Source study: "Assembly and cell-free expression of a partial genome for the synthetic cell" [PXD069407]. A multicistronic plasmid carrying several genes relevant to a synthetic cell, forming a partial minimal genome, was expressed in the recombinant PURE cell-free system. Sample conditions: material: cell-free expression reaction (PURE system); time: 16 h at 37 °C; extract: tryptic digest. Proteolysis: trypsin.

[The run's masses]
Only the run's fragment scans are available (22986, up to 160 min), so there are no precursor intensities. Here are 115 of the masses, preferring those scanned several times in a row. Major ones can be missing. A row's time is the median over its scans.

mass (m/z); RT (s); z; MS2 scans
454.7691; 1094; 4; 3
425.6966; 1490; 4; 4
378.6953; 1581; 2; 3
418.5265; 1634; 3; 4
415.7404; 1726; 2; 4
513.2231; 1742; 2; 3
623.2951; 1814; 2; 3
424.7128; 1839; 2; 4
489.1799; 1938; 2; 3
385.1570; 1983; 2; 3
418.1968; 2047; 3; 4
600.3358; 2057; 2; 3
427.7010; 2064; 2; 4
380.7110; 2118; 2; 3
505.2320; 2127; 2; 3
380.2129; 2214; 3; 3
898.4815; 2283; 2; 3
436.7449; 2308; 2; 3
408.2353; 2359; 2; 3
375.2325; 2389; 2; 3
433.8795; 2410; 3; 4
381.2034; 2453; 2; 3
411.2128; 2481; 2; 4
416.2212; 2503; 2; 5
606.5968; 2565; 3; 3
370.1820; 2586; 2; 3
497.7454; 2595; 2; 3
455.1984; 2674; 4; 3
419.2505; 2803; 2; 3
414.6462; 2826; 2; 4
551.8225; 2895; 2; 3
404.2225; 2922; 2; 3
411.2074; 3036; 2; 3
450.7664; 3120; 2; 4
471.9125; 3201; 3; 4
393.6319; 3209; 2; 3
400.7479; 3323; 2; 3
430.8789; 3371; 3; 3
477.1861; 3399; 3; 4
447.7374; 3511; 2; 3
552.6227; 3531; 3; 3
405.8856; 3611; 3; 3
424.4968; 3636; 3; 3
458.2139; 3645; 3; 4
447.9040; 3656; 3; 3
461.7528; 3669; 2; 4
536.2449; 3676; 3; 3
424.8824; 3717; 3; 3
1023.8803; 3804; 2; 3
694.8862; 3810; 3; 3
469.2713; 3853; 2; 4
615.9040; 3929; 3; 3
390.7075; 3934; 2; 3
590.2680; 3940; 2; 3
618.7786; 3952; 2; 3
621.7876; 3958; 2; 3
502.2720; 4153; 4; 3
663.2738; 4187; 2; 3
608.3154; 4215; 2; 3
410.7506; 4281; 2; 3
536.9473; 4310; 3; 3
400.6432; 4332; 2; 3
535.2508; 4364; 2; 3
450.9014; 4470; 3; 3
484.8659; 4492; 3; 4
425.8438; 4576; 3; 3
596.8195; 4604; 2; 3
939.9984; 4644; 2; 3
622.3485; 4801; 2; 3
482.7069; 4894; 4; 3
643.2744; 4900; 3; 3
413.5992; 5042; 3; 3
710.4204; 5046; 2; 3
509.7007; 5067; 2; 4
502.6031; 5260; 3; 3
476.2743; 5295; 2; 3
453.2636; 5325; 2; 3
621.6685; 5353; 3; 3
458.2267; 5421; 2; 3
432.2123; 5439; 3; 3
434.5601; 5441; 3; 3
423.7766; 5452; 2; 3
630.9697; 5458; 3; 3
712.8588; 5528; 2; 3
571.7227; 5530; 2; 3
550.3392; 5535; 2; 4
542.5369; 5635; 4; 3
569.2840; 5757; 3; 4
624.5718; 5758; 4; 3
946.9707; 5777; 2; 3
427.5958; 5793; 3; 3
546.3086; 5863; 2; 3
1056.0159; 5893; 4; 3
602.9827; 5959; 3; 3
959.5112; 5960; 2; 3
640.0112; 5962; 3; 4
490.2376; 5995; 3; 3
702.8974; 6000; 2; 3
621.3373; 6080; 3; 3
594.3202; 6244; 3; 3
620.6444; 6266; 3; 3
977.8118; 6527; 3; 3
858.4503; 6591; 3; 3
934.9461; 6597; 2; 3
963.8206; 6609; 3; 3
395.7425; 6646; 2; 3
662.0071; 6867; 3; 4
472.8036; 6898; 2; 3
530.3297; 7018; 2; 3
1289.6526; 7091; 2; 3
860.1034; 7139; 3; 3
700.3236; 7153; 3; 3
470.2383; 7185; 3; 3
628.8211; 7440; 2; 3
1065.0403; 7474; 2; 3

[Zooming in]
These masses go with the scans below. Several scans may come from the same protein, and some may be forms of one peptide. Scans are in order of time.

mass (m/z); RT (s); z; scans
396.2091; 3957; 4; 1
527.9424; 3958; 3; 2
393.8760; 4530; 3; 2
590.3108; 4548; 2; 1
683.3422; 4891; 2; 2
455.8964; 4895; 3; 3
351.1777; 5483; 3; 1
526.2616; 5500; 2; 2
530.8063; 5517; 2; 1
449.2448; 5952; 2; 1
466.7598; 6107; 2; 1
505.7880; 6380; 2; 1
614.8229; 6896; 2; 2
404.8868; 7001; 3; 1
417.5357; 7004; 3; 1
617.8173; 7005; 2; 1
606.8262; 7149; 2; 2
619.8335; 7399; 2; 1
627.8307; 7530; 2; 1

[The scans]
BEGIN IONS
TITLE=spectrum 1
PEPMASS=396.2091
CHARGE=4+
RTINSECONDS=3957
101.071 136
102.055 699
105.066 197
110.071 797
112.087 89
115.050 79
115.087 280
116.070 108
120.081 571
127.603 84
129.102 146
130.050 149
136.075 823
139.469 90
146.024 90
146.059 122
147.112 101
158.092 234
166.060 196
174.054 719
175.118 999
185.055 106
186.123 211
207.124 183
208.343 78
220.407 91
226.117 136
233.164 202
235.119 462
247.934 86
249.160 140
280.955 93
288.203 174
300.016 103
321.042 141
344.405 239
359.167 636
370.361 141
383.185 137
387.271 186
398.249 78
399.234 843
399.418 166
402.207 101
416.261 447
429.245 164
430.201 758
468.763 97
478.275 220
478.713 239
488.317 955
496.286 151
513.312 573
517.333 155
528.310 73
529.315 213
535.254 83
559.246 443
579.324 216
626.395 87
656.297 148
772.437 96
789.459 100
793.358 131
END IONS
Suggested sequence: RSDAEPHYLPQLR
Certainty: confident
Annotated peaks: y1+ +R 175.118 | y2+ +L 288.203 | y3+ +Q 416.261 | y4+ +P 513.312 | y5+ +L 626.395 | y6+ +Y 789.459 | b3+ +RSD 359.167 | b4+ +A 430.201 | b5+ +E 559.246 | b6+ +P 656.297 | b7+ +H 793.358 | b8++ +Y 478.713 | b9++ +L 535.254 | y1-NH3+ 158.092 | y3-H2O+ 398.249 | y3-NH3+ 399.234 | y4-NH3+ 496.286 | y6-NH3+ 772.437 | a4+ 402.207 | int(PH-CO) 207.124 | int(PQ) 226.117 | int(PH) 235.119 | immonium Q 101.071 | immonium E 102.055 | immonium H 110.071 | immonium R-NH3 112.087 | immonium Y 136.075

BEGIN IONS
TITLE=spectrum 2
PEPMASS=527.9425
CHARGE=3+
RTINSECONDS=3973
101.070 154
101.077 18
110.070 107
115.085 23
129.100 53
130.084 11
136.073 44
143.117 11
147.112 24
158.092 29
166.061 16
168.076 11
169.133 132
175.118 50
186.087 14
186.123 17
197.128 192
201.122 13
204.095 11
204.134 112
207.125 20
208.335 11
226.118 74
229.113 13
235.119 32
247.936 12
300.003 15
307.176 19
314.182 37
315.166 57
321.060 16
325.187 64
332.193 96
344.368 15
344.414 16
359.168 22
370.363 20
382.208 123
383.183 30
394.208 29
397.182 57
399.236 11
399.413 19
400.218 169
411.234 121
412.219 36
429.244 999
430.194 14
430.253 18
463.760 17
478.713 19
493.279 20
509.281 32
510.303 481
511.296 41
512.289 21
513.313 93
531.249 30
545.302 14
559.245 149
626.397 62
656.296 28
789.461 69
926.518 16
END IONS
The same neutral mass as scan 1, at another charge and at about the same time. The peaks in common include that scan's b3+, b5+, b6+, b8++, y1+, y4+, y5+ and y6+.
Suggested sequence: RSDAEPHYLPQLR
Certainty: confident
Annotated peaks: y1+ +R 175.118 | y4+ +PQL 513.313 | y5+ +L 626.397 | y6+ +Y 789.461 | y7+ +H 926.518 | y7++ 463.760 | y8++ +P 512.289 | b3+ +RSD 359.168 | b5+ +AE 559.245 | b6+ +P 656.296 | b7++ +H 397.182 | b8++ +Y 478.713 | y1-NH3+ 158.092 | y3-NH3+ 399.236 | a5+ 531.249 | immonium Q 101.070 | immonium H 110.070 | immonium Y 136.073

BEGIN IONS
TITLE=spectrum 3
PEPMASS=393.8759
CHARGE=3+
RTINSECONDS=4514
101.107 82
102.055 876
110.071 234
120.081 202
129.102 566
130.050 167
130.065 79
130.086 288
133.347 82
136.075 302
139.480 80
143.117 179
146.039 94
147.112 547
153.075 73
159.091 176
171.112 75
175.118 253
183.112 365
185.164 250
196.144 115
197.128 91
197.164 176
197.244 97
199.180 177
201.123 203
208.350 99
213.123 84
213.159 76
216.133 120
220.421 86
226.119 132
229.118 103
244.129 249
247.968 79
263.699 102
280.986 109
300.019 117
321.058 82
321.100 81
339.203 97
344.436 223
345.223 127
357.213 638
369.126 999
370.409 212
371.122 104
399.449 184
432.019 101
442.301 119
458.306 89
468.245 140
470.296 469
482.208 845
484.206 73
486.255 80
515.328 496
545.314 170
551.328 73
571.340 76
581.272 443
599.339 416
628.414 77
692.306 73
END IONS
Suggested sequence: KDILEVIC[+119.0041]K
Certainty: fairly confident
Annotated peaks: y1+ +K 147.112 | y2+ +C[+119.0041] 369.126 | y3+ +I 482.208 | y4+ +V 581.272 | b2+ +KD 244.129 | b3+ +I 357.213 | b4+ +L 470.296 | b5+ +E 599.339 | y1-H2O+ 129.102 | y1-NH3+ 130.086 | y5-H2O+ 692.306 | b2-H2O+ 226.119 | b3-H2O+ 339.203 | a1+ 101.107 | a2+ 216.133 | a4+ 442.301 | a5+ 571.340 | immonium E 102.055

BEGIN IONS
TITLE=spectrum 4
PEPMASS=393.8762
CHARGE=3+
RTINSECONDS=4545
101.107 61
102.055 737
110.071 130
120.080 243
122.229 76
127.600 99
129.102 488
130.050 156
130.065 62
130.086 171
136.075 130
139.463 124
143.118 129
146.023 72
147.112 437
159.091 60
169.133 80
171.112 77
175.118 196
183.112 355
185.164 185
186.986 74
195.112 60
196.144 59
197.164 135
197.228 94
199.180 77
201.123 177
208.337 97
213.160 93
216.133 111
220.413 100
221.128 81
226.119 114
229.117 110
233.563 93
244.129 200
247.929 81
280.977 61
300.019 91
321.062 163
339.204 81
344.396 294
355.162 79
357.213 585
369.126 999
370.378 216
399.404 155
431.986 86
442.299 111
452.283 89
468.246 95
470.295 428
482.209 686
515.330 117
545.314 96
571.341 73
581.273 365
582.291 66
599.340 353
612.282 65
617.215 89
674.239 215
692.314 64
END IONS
The same precursor as scan 3. Shared peaks include that scan's b2+, b3+, b4+, b5+, y1+, y2+, y3+ and y4+.
Suggested sequence: KDILEVIC[+119.0041]K
Certainty: fairly confident
Annotated peaks: y1+ +K 147.112 | y2+ +C[+119.0041] 369.126 | y3+ +I 482.209 | y4+ +V 581.273 | b2+ +KD 244.129 | b3+ +I 357.213 | b4+ +L 470.295 | b5+ +E 599.340 | y1-H2O+ 129.102 | y1-NH3+ 130.086 | y5-H2O+ 692.314 | b2-H2O+ 226.119 | b3-H2O+ 339.204 | b4-H2O+ 452.283 | a1+ 101.107 | a2+ 216.133 | a4+ 442.299 | a5+ 571.341 | int(VI-CO) 185.164 | int(DI-CO) 201.123 | int(VI) 213.160 | int(DI) 229.117 | immonium E 102.055

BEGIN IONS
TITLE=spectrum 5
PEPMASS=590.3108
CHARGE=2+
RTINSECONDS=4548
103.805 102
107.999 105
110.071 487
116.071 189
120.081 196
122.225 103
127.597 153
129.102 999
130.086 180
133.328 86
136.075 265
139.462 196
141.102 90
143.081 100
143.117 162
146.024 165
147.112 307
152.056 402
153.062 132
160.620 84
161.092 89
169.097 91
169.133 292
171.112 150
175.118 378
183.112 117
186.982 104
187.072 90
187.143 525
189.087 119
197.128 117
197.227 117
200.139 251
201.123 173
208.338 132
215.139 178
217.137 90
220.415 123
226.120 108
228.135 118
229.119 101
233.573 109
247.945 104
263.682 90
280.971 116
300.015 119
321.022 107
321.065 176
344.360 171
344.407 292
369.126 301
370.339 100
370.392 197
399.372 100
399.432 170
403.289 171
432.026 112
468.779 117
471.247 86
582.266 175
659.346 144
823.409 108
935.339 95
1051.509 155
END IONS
Suggested sequence: KDILEVIC[+119.0041]K
Certainty: tentative
Annotated peaks: y1+ +K 147.112 | y2+ +C[+119.0041] 369.126 | y6+ 823.409 | y8+ +DI 1051.509 | y1-H2O+ 129.102 | y1-NH3+ 130.086 | b2-H2O+ 226.120

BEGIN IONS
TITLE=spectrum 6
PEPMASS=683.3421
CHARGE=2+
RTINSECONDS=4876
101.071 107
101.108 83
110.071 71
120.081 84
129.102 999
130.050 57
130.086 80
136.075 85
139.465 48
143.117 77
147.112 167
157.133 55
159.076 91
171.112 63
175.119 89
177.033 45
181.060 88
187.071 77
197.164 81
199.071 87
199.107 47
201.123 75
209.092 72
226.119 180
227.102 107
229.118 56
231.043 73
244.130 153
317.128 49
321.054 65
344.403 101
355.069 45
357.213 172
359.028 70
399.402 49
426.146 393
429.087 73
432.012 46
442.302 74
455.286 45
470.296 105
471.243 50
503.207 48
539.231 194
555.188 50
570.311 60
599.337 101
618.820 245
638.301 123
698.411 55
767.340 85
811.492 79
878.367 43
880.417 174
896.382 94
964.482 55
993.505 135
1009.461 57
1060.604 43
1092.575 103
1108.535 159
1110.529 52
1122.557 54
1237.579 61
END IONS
Compared with scan 4, the neutral mass is about 186.06 Da heavier. Recurring here: that scan's b2+, b3+, b4+, b5+ and y1+. Shifted by that mass: scan 4's y2+ to 555.188, y4+ to 767.340.
Suggested sequence: KDILEVIC[+305.0682]K
Certainty: fairly confident
Annotated peaks: y1+ +K 147.112 | y2+ +C[+305.0682] 555.188 | y4+ +VI 767.340 | y5+ +E 896.382 | y6+ +L 1009.461 | y7+ +I 1122.557 | y8+ +D 1237.579 | b2+ +KD 244.130 | b3+ +I 357.213 | b4+ +L 470.296 | b5+ +E 599.337 | b6+ +V 698.411 | b7+ +I 811.492 | y1-H2O+ 129.102 | y1-NH3+ 130.086 | y5-H2O+ 878.367 | b2-H2O+ 226.119 | b2-NH3+ 227.102 | a1+ 101.108 | a4+ 442.302 | int(ILEV) 455.286 | int(DILE) 471.243

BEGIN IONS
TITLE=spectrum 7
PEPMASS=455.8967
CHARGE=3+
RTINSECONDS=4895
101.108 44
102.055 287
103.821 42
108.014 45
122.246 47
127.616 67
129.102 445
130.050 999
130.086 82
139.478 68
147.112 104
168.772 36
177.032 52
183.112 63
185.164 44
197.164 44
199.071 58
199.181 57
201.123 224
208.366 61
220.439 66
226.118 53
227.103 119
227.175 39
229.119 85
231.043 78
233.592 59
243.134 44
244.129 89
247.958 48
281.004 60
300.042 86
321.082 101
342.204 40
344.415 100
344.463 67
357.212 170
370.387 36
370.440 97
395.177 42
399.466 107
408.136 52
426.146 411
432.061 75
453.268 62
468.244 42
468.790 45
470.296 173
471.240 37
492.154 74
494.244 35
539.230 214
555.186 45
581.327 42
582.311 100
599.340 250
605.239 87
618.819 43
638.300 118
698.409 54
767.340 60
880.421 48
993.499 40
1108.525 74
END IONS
The same neutral mass as scan 6, in a different charge state and at about the same time. The peaks in common include scan 6's b2+, b3+, b4+, b5+, b6+, y1+, y2+ and y4+.
Suggested sequence: KDILEVIC[+305.0682]K
Certainty: fairly confident
Annotated peaks: y1+ +K 147.112 | y2+ +C[+305.0682] 555.186 | y4+ +VI 767.340 | b2+ +KD 244.129 | b3+ +I 357.212 | b4+ +L 470.296 | b5+ +E 599.340 | b6+ +V 698.409 | y1-H2O+ 129.102 | y1-NH3+ 130.086 | b2-H2O+ 226.118 | b2-NH3+ 227.103 | b4-NH3+ 453.268 | b5-H2O+ 581.327 | b5-NH3+ 582.311 | a1+ 101.108 | int(DIL) 342.204 | int(DILE) 471.240 | immonium E 102.055

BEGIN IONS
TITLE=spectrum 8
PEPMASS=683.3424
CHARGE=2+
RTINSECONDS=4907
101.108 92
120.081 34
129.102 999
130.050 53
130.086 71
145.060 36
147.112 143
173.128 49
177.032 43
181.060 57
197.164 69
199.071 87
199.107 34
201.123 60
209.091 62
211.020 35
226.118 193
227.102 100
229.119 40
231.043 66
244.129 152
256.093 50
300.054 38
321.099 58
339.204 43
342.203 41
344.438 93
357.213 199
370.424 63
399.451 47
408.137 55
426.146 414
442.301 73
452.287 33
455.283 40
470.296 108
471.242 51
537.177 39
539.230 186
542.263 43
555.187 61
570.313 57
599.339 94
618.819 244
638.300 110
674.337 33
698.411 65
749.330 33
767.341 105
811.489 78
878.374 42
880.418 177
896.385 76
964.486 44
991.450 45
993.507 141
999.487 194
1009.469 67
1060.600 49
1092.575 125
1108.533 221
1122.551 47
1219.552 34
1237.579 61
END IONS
The same precursor as scan 6. Shared peaks include that scan's b7+, y1+, y2+, y4+, y5+, y6+, y7+ and y8+.
Suggested sequence: KDILEVIC[+305.0682]K
Certainty: fairly confident
Annotated peaks: y1+ +K 147.112 | y2+ +C[+305.0682] 555.187 | y4+ +VI 767.341 | y5+ +E 896.385 | y6+ +L 1009.469 | y7+ +I 1122.551 | y8+ +D 1237.579 | b2+ +KD 244.129 | b3+ +I 357.213 | b4+ +L 470.296 | b5+ +E 599.339 | b6+ +V 698.411 | b7+ +I 811.489 | y1-H2O+ 129.102 | y1-NH3+ 130.086 | y2-H2O+ 537.177 | y4-H2O+ 749.330 | y5-H2O+ 878.374 | y6-H2O+ 991.450 | b2-H2O+ 226.118 | b2-NH3+ 227.102 | b3-H2O+ 339.204 | b4-H2O+ 452.287 | a1+ 101.108 | a4+ 442.301 | p-H2O++ 674.337 | int(DIL) 342.203 | int(ILEV) 455.283 | int(DILE) 471.242

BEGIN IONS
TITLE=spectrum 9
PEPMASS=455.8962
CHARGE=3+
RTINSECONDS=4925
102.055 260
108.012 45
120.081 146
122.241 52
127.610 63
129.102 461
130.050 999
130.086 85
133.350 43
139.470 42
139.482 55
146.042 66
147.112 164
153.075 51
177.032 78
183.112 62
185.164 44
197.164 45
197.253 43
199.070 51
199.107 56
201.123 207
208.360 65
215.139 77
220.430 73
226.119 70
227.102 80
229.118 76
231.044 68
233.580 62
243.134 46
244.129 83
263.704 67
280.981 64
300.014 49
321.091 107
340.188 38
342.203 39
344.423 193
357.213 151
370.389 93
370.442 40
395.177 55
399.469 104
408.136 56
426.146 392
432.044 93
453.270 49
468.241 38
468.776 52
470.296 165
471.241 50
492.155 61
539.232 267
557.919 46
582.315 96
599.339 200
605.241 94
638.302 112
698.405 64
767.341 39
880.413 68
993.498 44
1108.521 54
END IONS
Same precursor as scan 7. Recurring here: that scan's b2+, b3+, b4+, b5+, b6+, y1+ and y4+.
Suggested sequence: KDILEVIC[+305.0682]K
Certainty: fairly confident
Annotated peaks: y1+ +K 147.112 | y4+ +VIC[+305.0682] 767.341 | b2+ +KD 244.129 | b3+ +I 357.213 | b4+ +L 470.296 | b5+ +E 599.339 | b6+ +V 698.405 | y1-H2O+ 129.102 | y1-NH3+ 130.086 | b2-H2O+ 226.119 | b2-NH3+ 227.102 | b3-NH3+ 340.188 | b4-NH3+ 453.270 | b5-NH3+ 582.315 | immonium E 102.055

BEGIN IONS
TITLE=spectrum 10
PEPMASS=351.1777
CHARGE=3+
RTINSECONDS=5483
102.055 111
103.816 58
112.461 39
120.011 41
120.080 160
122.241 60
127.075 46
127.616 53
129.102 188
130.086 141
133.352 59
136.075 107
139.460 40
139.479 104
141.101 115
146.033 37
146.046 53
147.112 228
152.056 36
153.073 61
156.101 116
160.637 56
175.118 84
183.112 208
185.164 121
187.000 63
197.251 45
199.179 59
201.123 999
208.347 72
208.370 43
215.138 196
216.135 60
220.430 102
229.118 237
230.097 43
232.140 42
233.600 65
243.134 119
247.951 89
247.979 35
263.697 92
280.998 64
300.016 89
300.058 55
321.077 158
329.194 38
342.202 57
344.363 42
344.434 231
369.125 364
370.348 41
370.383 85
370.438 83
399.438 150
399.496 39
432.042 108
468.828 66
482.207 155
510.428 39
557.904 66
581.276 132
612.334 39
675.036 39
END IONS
Against scan 3, the neutral mass is about 128.09 Da lighter. Shared peaks include scan 3's y1+, y2+, y3+ and y4+. Moved by the same mass: that scan's b3+ to 229.118 (b2+ here), b4+ to 342.202 (b3+ here).
Suggested sequence: DILEVIC[+119.0041]K
Certainty: fairly confident
Annotated peaks: y1+ +K 147.112 | y2+ +C[+119.0041] 369.125 | y3+ +I 482.207 | y4+ +V 581.276 | b2+ +DI 229.118 | b3+ +L 342.202 | y1-H2O+ 129.102 | y1-NH3+ 130.086 | a2+ 201.123 | immonium E 102.055

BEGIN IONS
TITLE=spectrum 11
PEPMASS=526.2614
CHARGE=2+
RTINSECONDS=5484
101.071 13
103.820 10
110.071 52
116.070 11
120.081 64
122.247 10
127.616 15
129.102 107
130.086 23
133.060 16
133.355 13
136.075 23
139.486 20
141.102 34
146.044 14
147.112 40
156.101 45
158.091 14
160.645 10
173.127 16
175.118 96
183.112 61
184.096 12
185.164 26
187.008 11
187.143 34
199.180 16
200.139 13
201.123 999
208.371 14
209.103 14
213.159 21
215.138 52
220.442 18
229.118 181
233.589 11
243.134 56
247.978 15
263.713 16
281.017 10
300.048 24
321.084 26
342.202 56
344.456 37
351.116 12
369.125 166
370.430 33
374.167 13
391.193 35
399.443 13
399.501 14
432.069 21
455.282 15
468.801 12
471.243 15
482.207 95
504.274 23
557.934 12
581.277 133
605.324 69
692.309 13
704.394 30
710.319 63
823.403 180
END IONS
Same neutral mass as scan 10, at another charge and at about the same time. Shared peaks include scan 10's b2+, b3+, y1+, y2+, y3+ and y4+.
Suggested sequence: DILEVIC[+119.0041]K
Certainty: fairly confident
Annotated peaks: y1+ +K 147.112 | y2+ +C[+119.0041] 369.125 | y3+ +I 482.207 | y4+ +V 581.277 | y5+ +E 710.319 | y6+ +L 823.403 | b2+ +DI 229.118 | b3+ +L 342.202 | b4+ +E 471.243 | y1-H2O+ 129.102 | y1-NH3+ 130.086 | y2-H2O+ 351.116 | y5-H2O+ 692.309 | a2+ 201.123 | int(VI-CO) 185.164 | int(VI) 213.159 | int(LE-CO) 215.138 | int(LE) 243.134 | int(ILEV) 455.282

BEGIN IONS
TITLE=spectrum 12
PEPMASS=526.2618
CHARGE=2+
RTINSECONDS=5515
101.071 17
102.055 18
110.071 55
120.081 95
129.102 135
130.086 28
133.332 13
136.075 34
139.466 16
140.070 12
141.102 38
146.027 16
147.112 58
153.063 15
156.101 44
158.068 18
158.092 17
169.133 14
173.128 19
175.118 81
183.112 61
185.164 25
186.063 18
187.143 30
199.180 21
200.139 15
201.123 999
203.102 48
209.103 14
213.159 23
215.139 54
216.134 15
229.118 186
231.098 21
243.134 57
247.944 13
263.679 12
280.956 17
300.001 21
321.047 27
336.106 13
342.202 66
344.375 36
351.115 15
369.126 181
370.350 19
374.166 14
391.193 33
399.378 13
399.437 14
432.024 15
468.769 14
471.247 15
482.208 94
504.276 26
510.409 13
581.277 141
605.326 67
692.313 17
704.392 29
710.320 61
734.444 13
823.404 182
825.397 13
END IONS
Same precursor as scan 11. Recurring here: scan 11's b3+, b4+, y1+, y2+, y3+, y4+, y5+ and y6+.
Suggested sequence: DILEVIC[+119.0041]K
Certainty: fairly confident
Annotated peaks: y1+ +K 147.112 | y2+ +C[+119.0041] 369.126 | y3+ +I 482.208 | y4+ +V 581.277 | y5+ +E 710.320 | y6+ +L 823.404 | b2+ +DI 229.118 | b3+ +L 342.202 | b4+ +E 471.247 | y1-H2O+ 129.102 | y1-NH3+ 130.086 | y2-H2O+ 351.115 | y5-H2O+ 692.313 | a2+ 201.123 | int(VI-CO) 185.164 | int(VI) 213.159 | int(LE-CO) 215.139 | int(LE) 243.134 | int(IC[+119.0041]) 336.106 | immonium E 102.055

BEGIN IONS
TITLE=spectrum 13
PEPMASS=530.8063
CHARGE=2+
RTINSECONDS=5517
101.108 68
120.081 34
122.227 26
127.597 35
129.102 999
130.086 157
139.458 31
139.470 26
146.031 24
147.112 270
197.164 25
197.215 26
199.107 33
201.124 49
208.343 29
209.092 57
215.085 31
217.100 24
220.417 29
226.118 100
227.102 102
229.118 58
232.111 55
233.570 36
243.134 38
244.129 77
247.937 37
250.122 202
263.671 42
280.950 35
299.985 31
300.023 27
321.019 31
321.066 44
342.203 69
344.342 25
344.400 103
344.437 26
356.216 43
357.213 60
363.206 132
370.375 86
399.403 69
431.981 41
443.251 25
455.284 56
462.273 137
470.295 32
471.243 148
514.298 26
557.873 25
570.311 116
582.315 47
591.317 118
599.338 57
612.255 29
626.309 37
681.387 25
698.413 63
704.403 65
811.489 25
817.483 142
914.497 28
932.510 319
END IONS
Compared with scan 3, the neutral mass is about 119.01 Da lighter. Recurring here: that scan's b2+, b3+, b4+, b5+ and y1+. Moved by the same mass: that scan's y2+ to 250.122, y3+ to 363.206, y4+ to 462.273.
Suggested sequence: KDILEVICK
Certainty: confident
Annotated peaks: y1+ +K 147.112 | y2+ +C 250.122 | y3+ +I 363.206 | y4+ +V 462.273 | y5+ +E 591.317 | y6+ +L 704.403 | y7+ +I 817.483 | y8+ +D 932.510 | b2+ +KD 244.129 | b3+ +I 357.213 | b4+ +L 470.295 | b5+ +E 599.338 | b6+ +V 698.413 | b7+ +I 811.489 | b8+ +C 914.497 | y1-H2O+ 129.102 | y1-NH3+ 130.086 | y2-H2O+ 232.111 | b2-H2O+ 226.118 | b2-NH3+ 227.102 | b5-NH3+ 582.315 | b6-NH3+ 681.387 | a1+ 101.108 | int(DI-CO) 201.124 | int(IC) 217.100 | int(DI) 229.118 | int(LE) 243.134 | int(DIL) 342.203 | int(ILE) 356.216 | int(ILEV) 455.284 | int(DILE) 471.243

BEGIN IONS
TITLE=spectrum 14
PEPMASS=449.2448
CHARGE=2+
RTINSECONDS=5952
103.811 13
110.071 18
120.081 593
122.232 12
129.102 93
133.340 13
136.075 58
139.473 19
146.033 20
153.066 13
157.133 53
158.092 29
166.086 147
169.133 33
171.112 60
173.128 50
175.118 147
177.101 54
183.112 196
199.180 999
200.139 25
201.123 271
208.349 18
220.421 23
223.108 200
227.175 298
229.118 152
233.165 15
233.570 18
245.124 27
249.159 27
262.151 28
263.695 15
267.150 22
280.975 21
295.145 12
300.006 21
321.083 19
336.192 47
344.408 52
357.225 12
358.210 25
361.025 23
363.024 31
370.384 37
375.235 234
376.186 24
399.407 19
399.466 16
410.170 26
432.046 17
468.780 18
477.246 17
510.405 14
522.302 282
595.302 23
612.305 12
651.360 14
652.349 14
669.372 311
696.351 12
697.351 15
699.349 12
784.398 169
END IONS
Suggested sequence: LDFFLSR
Certainty: confident
Annotated peaks: y1+ +R 175.118 | y2+ +S 262.151 | y3+ +L 375.235 | y4+ +F 522.302 | y5+ +F 669.372 | y6+ +D 784.398 | b2+ +LD 229.118 | b3+ +F 376.186 | y1-NH3+ 158.092 | y2-NH3+ 245.124 | y3-H2O+ 357.225 | y3-NH3+ 358.210 | y5-H2O+ 651.360 | y5-NH3+ 652.349 | a2+ 201.123 | int(FF-CO) 267.150 | int(FF) 295.145 | int(DFF) 410.170 | immonium F 120.081

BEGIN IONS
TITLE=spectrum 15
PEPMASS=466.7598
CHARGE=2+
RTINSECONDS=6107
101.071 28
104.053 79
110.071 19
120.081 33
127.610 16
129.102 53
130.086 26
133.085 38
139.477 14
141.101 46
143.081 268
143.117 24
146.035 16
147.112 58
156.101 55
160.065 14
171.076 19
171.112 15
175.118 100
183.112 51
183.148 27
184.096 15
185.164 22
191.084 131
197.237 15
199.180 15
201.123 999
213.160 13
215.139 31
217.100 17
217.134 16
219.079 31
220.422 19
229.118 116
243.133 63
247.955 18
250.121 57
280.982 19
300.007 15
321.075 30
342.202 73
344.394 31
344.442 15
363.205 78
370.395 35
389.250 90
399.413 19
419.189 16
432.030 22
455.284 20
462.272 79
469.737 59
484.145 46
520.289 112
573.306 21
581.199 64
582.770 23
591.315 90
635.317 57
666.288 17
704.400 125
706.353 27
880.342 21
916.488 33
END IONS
Relative to scan 11, the neutral mass is about 119.00 Da lighter. Shared peaks include scan 11's b2+, b3+ and y1+. Shifted by that mass: scan 11's y2+ to 250.121, y3+ to 363.205, y4+ to 462.272, y5+ to 591.315, y6+ to 704.400.
Suggested sequence: DILEVICK
Certainty: confident
Annotated peaks: y1+ +K 147.112 | y2+ +C 250.121 | y3+ +I 363.205 | y4+ +V 462.272 | y5+ +E 591.315 | y6+ +L 704.400 | b2+ +DI 229.118 | b3+ +L 342.202 | y1-H2O+ 129.102 | y1-NH3+ 130.086 | y5-H2O+ 573.306 | a2+ 201.123 | int(VI-CO) 185.164 | int(VI) 213.160 | int(LE-CO) 215.139 | int(IC) 217.100 | int(LE) 243.133 | int(ILEV) 455.284

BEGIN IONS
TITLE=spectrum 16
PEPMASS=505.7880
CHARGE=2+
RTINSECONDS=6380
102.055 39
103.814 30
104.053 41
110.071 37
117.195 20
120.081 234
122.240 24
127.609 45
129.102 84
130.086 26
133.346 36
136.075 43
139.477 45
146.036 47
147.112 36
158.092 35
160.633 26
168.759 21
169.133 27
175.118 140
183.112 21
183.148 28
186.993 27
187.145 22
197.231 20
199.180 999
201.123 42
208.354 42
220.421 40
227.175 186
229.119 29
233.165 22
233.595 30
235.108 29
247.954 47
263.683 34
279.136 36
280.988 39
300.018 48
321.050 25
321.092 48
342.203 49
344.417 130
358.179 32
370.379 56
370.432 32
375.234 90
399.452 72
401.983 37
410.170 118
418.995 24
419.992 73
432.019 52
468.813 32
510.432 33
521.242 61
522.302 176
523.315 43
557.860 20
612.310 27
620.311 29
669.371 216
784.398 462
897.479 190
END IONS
Relative to scan 14, this peptide measures about 113.09 Da heavier. Shared peaks include scan 14's y1+, y3+, y4+, y5+ and y6+. Shifted by that mass: that scan's b2+ to 342.203 (b3+ here).
Suggested sequence: LLDFFLSR
Certainty: confident
Annotated peaks: y1+ +R 175.118 | y3+ +LS 375.234 | y4+ +F 522.302 | y5+ +F 669.371 | y6+ +D 784.398 | y7+ +L 897.479 | b2+ +LL 227.175 | b3+ +D 342.203 | y1-NH3+ 158.092 | a2+ 199.180 | int(LS-H2O) 183.112 | int(LS) 201.123 | int(LD) 229.119 | int(DFF) 410.170 | immonium F 120.081

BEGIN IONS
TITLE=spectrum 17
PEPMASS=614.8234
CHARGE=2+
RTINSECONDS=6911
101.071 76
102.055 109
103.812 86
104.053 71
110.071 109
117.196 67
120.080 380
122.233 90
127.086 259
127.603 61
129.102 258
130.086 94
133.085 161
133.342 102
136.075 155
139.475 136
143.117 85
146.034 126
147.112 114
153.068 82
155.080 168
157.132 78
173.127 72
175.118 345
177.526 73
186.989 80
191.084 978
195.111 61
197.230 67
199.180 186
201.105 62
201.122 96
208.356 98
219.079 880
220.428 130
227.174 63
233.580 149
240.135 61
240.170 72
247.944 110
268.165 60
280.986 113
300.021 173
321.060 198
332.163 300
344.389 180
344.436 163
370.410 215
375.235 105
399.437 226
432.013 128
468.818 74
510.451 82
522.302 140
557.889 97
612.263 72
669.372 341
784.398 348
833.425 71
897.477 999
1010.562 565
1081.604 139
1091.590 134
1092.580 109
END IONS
Relative to scan 16, the neutral mass is about 218.07 Da heavier. Shared peaks include scan 16's y1+, y3+, y4+, y5+, y6+ and y7+.
Suggested sequence: M[+15.9949]ALLDFFLSR
Certainty: confident
Annotated peaks: y1+ +R 175.118 | y3+ +LS 375.235 | y4+ +F 522.302 | y5+ +F 669.372 | y6+ +D 784.398 | y7+ +L 897.477 | y8+ +L 1010.562 | y9+ +A 1081.604 | b2+ +M[+15.9949]A 219.079 | b3+ +L 332.163 | b2-CH4SO+ 155.080 | b3-CH4SO+ 268.165 | a2+ 191.084 | int(LS-CO) 173.127 | int(LL-CO) 199.180 | int(LS) 201.122 | int(LL) 227.174 | immonium M 104.053 | immonium F 120.080

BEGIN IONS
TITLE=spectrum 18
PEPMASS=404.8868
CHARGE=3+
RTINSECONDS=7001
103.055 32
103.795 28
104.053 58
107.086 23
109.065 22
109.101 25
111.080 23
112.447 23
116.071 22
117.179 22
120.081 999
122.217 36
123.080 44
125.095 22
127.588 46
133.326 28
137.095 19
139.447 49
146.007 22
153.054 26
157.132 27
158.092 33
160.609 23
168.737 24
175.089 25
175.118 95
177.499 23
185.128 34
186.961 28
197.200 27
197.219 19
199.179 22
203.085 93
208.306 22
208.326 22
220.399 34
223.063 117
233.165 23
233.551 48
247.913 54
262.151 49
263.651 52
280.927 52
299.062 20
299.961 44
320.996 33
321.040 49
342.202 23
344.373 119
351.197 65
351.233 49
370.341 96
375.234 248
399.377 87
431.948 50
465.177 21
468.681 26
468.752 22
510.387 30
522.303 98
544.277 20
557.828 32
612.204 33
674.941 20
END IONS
Against scan 17, the neutral mass is about 15.99 Da lighter. Shared peaks include that scan's y1+, y3+ and y4+. Shifted by that mass: that scan's b2+ to 203.085.
Suggested sequence: MALLDFFLSR
Certainty: confident
Annotated peaks: y1+ +R 175.118 | y2+ +S 262.151 | y3+ +L 375.234 | y4+ +F 522.303 | b2+ +MA 203.085 | b5+ +LLD 544.277 | y1-NH3+ 158.092 | a2+ 175.089 | int(AL-CO) 157.132 | int(AL) 185.128 | int(LLD) 342.202 | immonium M 104.053 | immonium F 120.081

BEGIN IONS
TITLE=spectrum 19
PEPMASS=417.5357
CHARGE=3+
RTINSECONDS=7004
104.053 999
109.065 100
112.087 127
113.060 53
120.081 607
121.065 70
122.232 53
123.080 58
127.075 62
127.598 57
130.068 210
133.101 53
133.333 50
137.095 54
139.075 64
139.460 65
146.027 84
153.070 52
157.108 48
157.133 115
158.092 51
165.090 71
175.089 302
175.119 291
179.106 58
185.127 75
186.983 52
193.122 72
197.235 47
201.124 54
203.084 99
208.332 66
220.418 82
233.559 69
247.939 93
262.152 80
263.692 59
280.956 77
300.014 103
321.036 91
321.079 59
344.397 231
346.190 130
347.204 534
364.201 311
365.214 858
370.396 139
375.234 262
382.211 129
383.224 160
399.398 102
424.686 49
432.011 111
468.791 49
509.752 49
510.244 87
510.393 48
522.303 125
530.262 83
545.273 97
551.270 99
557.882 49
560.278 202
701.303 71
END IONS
Relative to scan 18, the neutral mass is about 37.95 Da heavier. Recurring here: scan 18's b2+, y1+, y2+, y3+ and y4+.
Suggested sequence: MALLDFFLSR plus a calcium ion in place of two protons (+37.947 Da), site not determined
Certainty: fairly confident
Annotated peaks: y1+ +R 175.119 | y2+ +S 262.152 | y3+ +L 375.234 | y4+ +F 522.303 | y9++ 560.278 | b2+ +MA 203.084 | y1-H2O+ 157.108 | y1-NH3+ 158.092 | y9-H2O++ 551.270 | a2+ 175.089 | immonium M 104.053 | immonium R-NH3 112.087 | immonium F 120.081

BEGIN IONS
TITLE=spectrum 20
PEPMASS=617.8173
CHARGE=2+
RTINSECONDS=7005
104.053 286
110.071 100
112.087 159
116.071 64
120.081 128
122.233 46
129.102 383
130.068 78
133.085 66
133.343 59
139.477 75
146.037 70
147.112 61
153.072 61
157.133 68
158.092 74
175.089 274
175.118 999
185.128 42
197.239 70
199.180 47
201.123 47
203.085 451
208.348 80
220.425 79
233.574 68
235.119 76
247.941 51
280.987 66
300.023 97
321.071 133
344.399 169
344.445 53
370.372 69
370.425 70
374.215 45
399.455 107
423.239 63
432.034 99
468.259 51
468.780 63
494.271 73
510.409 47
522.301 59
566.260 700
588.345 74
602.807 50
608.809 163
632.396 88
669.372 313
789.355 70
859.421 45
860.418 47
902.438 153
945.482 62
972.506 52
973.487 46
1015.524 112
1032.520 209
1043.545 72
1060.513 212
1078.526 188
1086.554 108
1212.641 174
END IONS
Compared with scan 18, this peptide measures about 21.98 Da heavier. Recurring here: that scan's b2+, y1+ and y4+. Shifted by that mass: scan 18's b5+ to 566.260.
Suggested sequence: MALLDFFLSR with a sodium ion in place of a proton (+21.982 Da); the site is not settled
Certainty: fairly confident
Annotated peaks: y1+ +R 175.118 | y4+ +FLS 522.301 | y5+ +F 669.372 | b2+ +MA 203.085 | b5+ +LLD[+21.9819] 566.260 | b8+ +FFL 973.487 | b9+ +S 1060.513 | y1-NH3+ 158.092 | y6-NH3+ 789.355 | y7-NH3+ 902.438 | y8-NH3+ 1015.524 | y9-NH3+ 1086.554 | a2+ 175.089 | a8+ 945.482 | a9+ 1032.520 | p-H2O++ 608.809 | int(AL-CO) 157.133 | int(AL) 185.128 | int(LS) 201.123 | immonium M 104.053 | immonium R-NH3 112.087 | immonium F 120.081

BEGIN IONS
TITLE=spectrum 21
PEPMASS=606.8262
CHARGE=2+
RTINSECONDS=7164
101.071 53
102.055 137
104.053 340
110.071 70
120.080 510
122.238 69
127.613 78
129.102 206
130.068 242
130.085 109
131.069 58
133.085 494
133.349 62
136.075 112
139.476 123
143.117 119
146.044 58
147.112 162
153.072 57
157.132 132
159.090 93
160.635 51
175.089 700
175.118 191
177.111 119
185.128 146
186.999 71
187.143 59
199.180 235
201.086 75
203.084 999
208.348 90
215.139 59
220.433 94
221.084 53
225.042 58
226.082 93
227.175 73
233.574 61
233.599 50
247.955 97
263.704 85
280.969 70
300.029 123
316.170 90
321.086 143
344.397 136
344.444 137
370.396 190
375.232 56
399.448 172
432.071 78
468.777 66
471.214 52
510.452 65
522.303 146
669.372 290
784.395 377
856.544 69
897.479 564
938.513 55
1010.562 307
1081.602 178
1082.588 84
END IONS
Same neutral mass as scan 18, in a different charge state, but 3 min later. Shared peaks include scan 18's b2+, y1+, y3+ and y4+.
Suggested sequence: MALLDFFLSR
Certainty: confident
Annotated peaks: y1+ +R 175.118 | y3+ +LS 375.232 | y4+ +F 522.303 | y5+ +F 669.372 | y6+ +D 784.395 | y7+ +L 897.479 | y8+ +L 1010.562 | y9+ +A 1081.602 | b2+ +MA 203.084 | b3+ +L 316.170 | a2+ 175.089 | int(AL-CO) 157.132 | int(AL) 185.128 | int(LL-CO) 199.180 | int(LL) 227.175 | immonium M 104.053 | immonium F 120.080

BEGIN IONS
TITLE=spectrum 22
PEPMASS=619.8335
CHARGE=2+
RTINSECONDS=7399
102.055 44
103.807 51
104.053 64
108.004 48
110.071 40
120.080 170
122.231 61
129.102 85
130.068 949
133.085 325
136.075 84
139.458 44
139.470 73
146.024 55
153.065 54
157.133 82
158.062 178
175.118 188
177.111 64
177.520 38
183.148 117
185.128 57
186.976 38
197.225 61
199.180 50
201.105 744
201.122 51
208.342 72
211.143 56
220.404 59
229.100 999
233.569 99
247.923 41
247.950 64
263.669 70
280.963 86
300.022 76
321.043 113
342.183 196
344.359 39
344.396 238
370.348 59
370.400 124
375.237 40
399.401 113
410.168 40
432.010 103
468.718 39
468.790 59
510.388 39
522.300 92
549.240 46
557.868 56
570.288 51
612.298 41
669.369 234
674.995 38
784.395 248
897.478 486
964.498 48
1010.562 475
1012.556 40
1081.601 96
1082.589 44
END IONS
Relative to scan 18, the neutral mass is about 26.01 Da heavier. Recurring here: that scan's y1+, y3+ and y4+. Moved by the same mass: that scan's b2+ to 229.100, b5+ to 570.288.
Suggested sequence: [+26.0157]-MALLDFFLSR
Certainty: fairly confident
Annotated peaks: y1+ +R 175.118 | y3+ +LS 375.237 | y4+ +F 522.300 | y5+ +F 669.369 | y6+ +D 784.395 | y7+ +L 897.478 | y8+ +L 1010.562 | y9+ +A 1081.601 | b1+ +[+26.0157]-M 158.062 | b2+ +A 229.100 | b3+ +L 342.183 | b5+ +LD 570.288 | a1+ 130.068 | a2+ 201.105 | int(AL-CO) 157.133 | int(AL) 185.128 | int(LS) 201.122 | int(DFF) 410.168 | immonium M 104.053 | immonium F 120.080

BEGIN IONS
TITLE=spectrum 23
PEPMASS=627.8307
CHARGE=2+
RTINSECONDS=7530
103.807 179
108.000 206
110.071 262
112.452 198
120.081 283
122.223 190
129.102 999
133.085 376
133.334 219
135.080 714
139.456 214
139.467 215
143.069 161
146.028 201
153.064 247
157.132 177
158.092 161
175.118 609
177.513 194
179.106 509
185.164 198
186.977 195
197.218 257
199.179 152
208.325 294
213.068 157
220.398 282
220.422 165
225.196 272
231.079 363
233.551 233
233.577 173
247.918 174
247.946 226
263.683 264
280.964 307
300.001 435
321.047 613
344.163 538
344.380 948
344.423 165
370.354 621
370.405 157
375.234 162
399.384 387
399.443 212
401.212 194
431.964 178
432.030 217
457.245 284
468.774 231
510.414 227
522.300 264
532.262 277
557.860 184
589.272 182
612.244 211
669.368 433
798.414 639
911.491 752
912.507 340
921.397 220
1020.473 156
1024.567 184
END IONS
Relative to scan 18, this peptide measures about 42.01 Da heavier. Recurring here: scan 18's y1+, y3+ and y4+.
Suggested sequence: [+42.0106]-MALLDFFLSR
Certainty: fairly confident
Annotated peaks: y1+ +R 175.118 | y3+ +LS 375.234 | y4+ +F 522.300 | y5+ +F 669.368 | y1-NH3+ 158.092 | immonium F 120.081

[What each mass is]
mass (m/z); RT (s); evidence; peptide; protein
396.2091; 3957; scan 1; RSDAEPHYLPQLR; minE
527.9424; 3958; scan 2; RSDAEPHYLPQLR; minE
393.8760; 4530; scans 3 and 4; KDILEVIC[+119.0041]K; minE
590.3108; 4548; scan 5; KDILEVIC[+119.0041]K (only a guess); minE, if the peptide is right
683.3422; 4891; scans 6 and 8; KDILEVIC[+305.0682]K; minE
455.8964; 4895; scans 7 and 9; KDILEVIC[+305.0682]K; minE
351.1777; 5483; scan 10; DILEVIC[+119.0041]K; minE
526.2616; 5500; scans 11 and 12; DILEVIC[+119.0041]K; minE
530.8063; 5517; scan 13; KDILEVICK; minE
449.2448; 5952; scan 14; LDFFLSR; minE
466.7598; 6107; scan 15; DILEVICK; minE
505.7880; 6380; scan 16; LLDFFLSR; minE
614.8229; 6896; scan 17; M[+15.9949]ALLDFFLSR; minE
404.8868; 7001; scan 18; MALLDFFLSR; minE
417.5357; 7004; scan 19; MALLDFFLSR, carrying a calcium ion in place of two protons (+37.947 Da) at an undetermined site; minE
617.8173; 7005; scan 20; MALLDFFLSR with a sodium ion in place of a proton (+21.982 Da); the site is not settled; minE
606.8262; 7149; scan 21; MALLDFFLSR; minE
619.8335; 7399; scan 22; [+26.0157]-MALLDFFLSR; minE
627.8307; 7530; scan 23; [+42.0106]-MALLDFFLSR; minE

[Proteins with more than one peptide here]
- Scans 1, 2, 3, 4, 6, 7, 8, 9, 10, 11, 12, 13, 14, 15, 16, 17, 18, 19, 20, 21, 22 and 23: 6 peptides of Cell division topological specificity factor (minE, P0A736, Escherichia coli). These scans cover residues 1-10 and 31-52 of its 88 residues. Scan 5 may belong here too.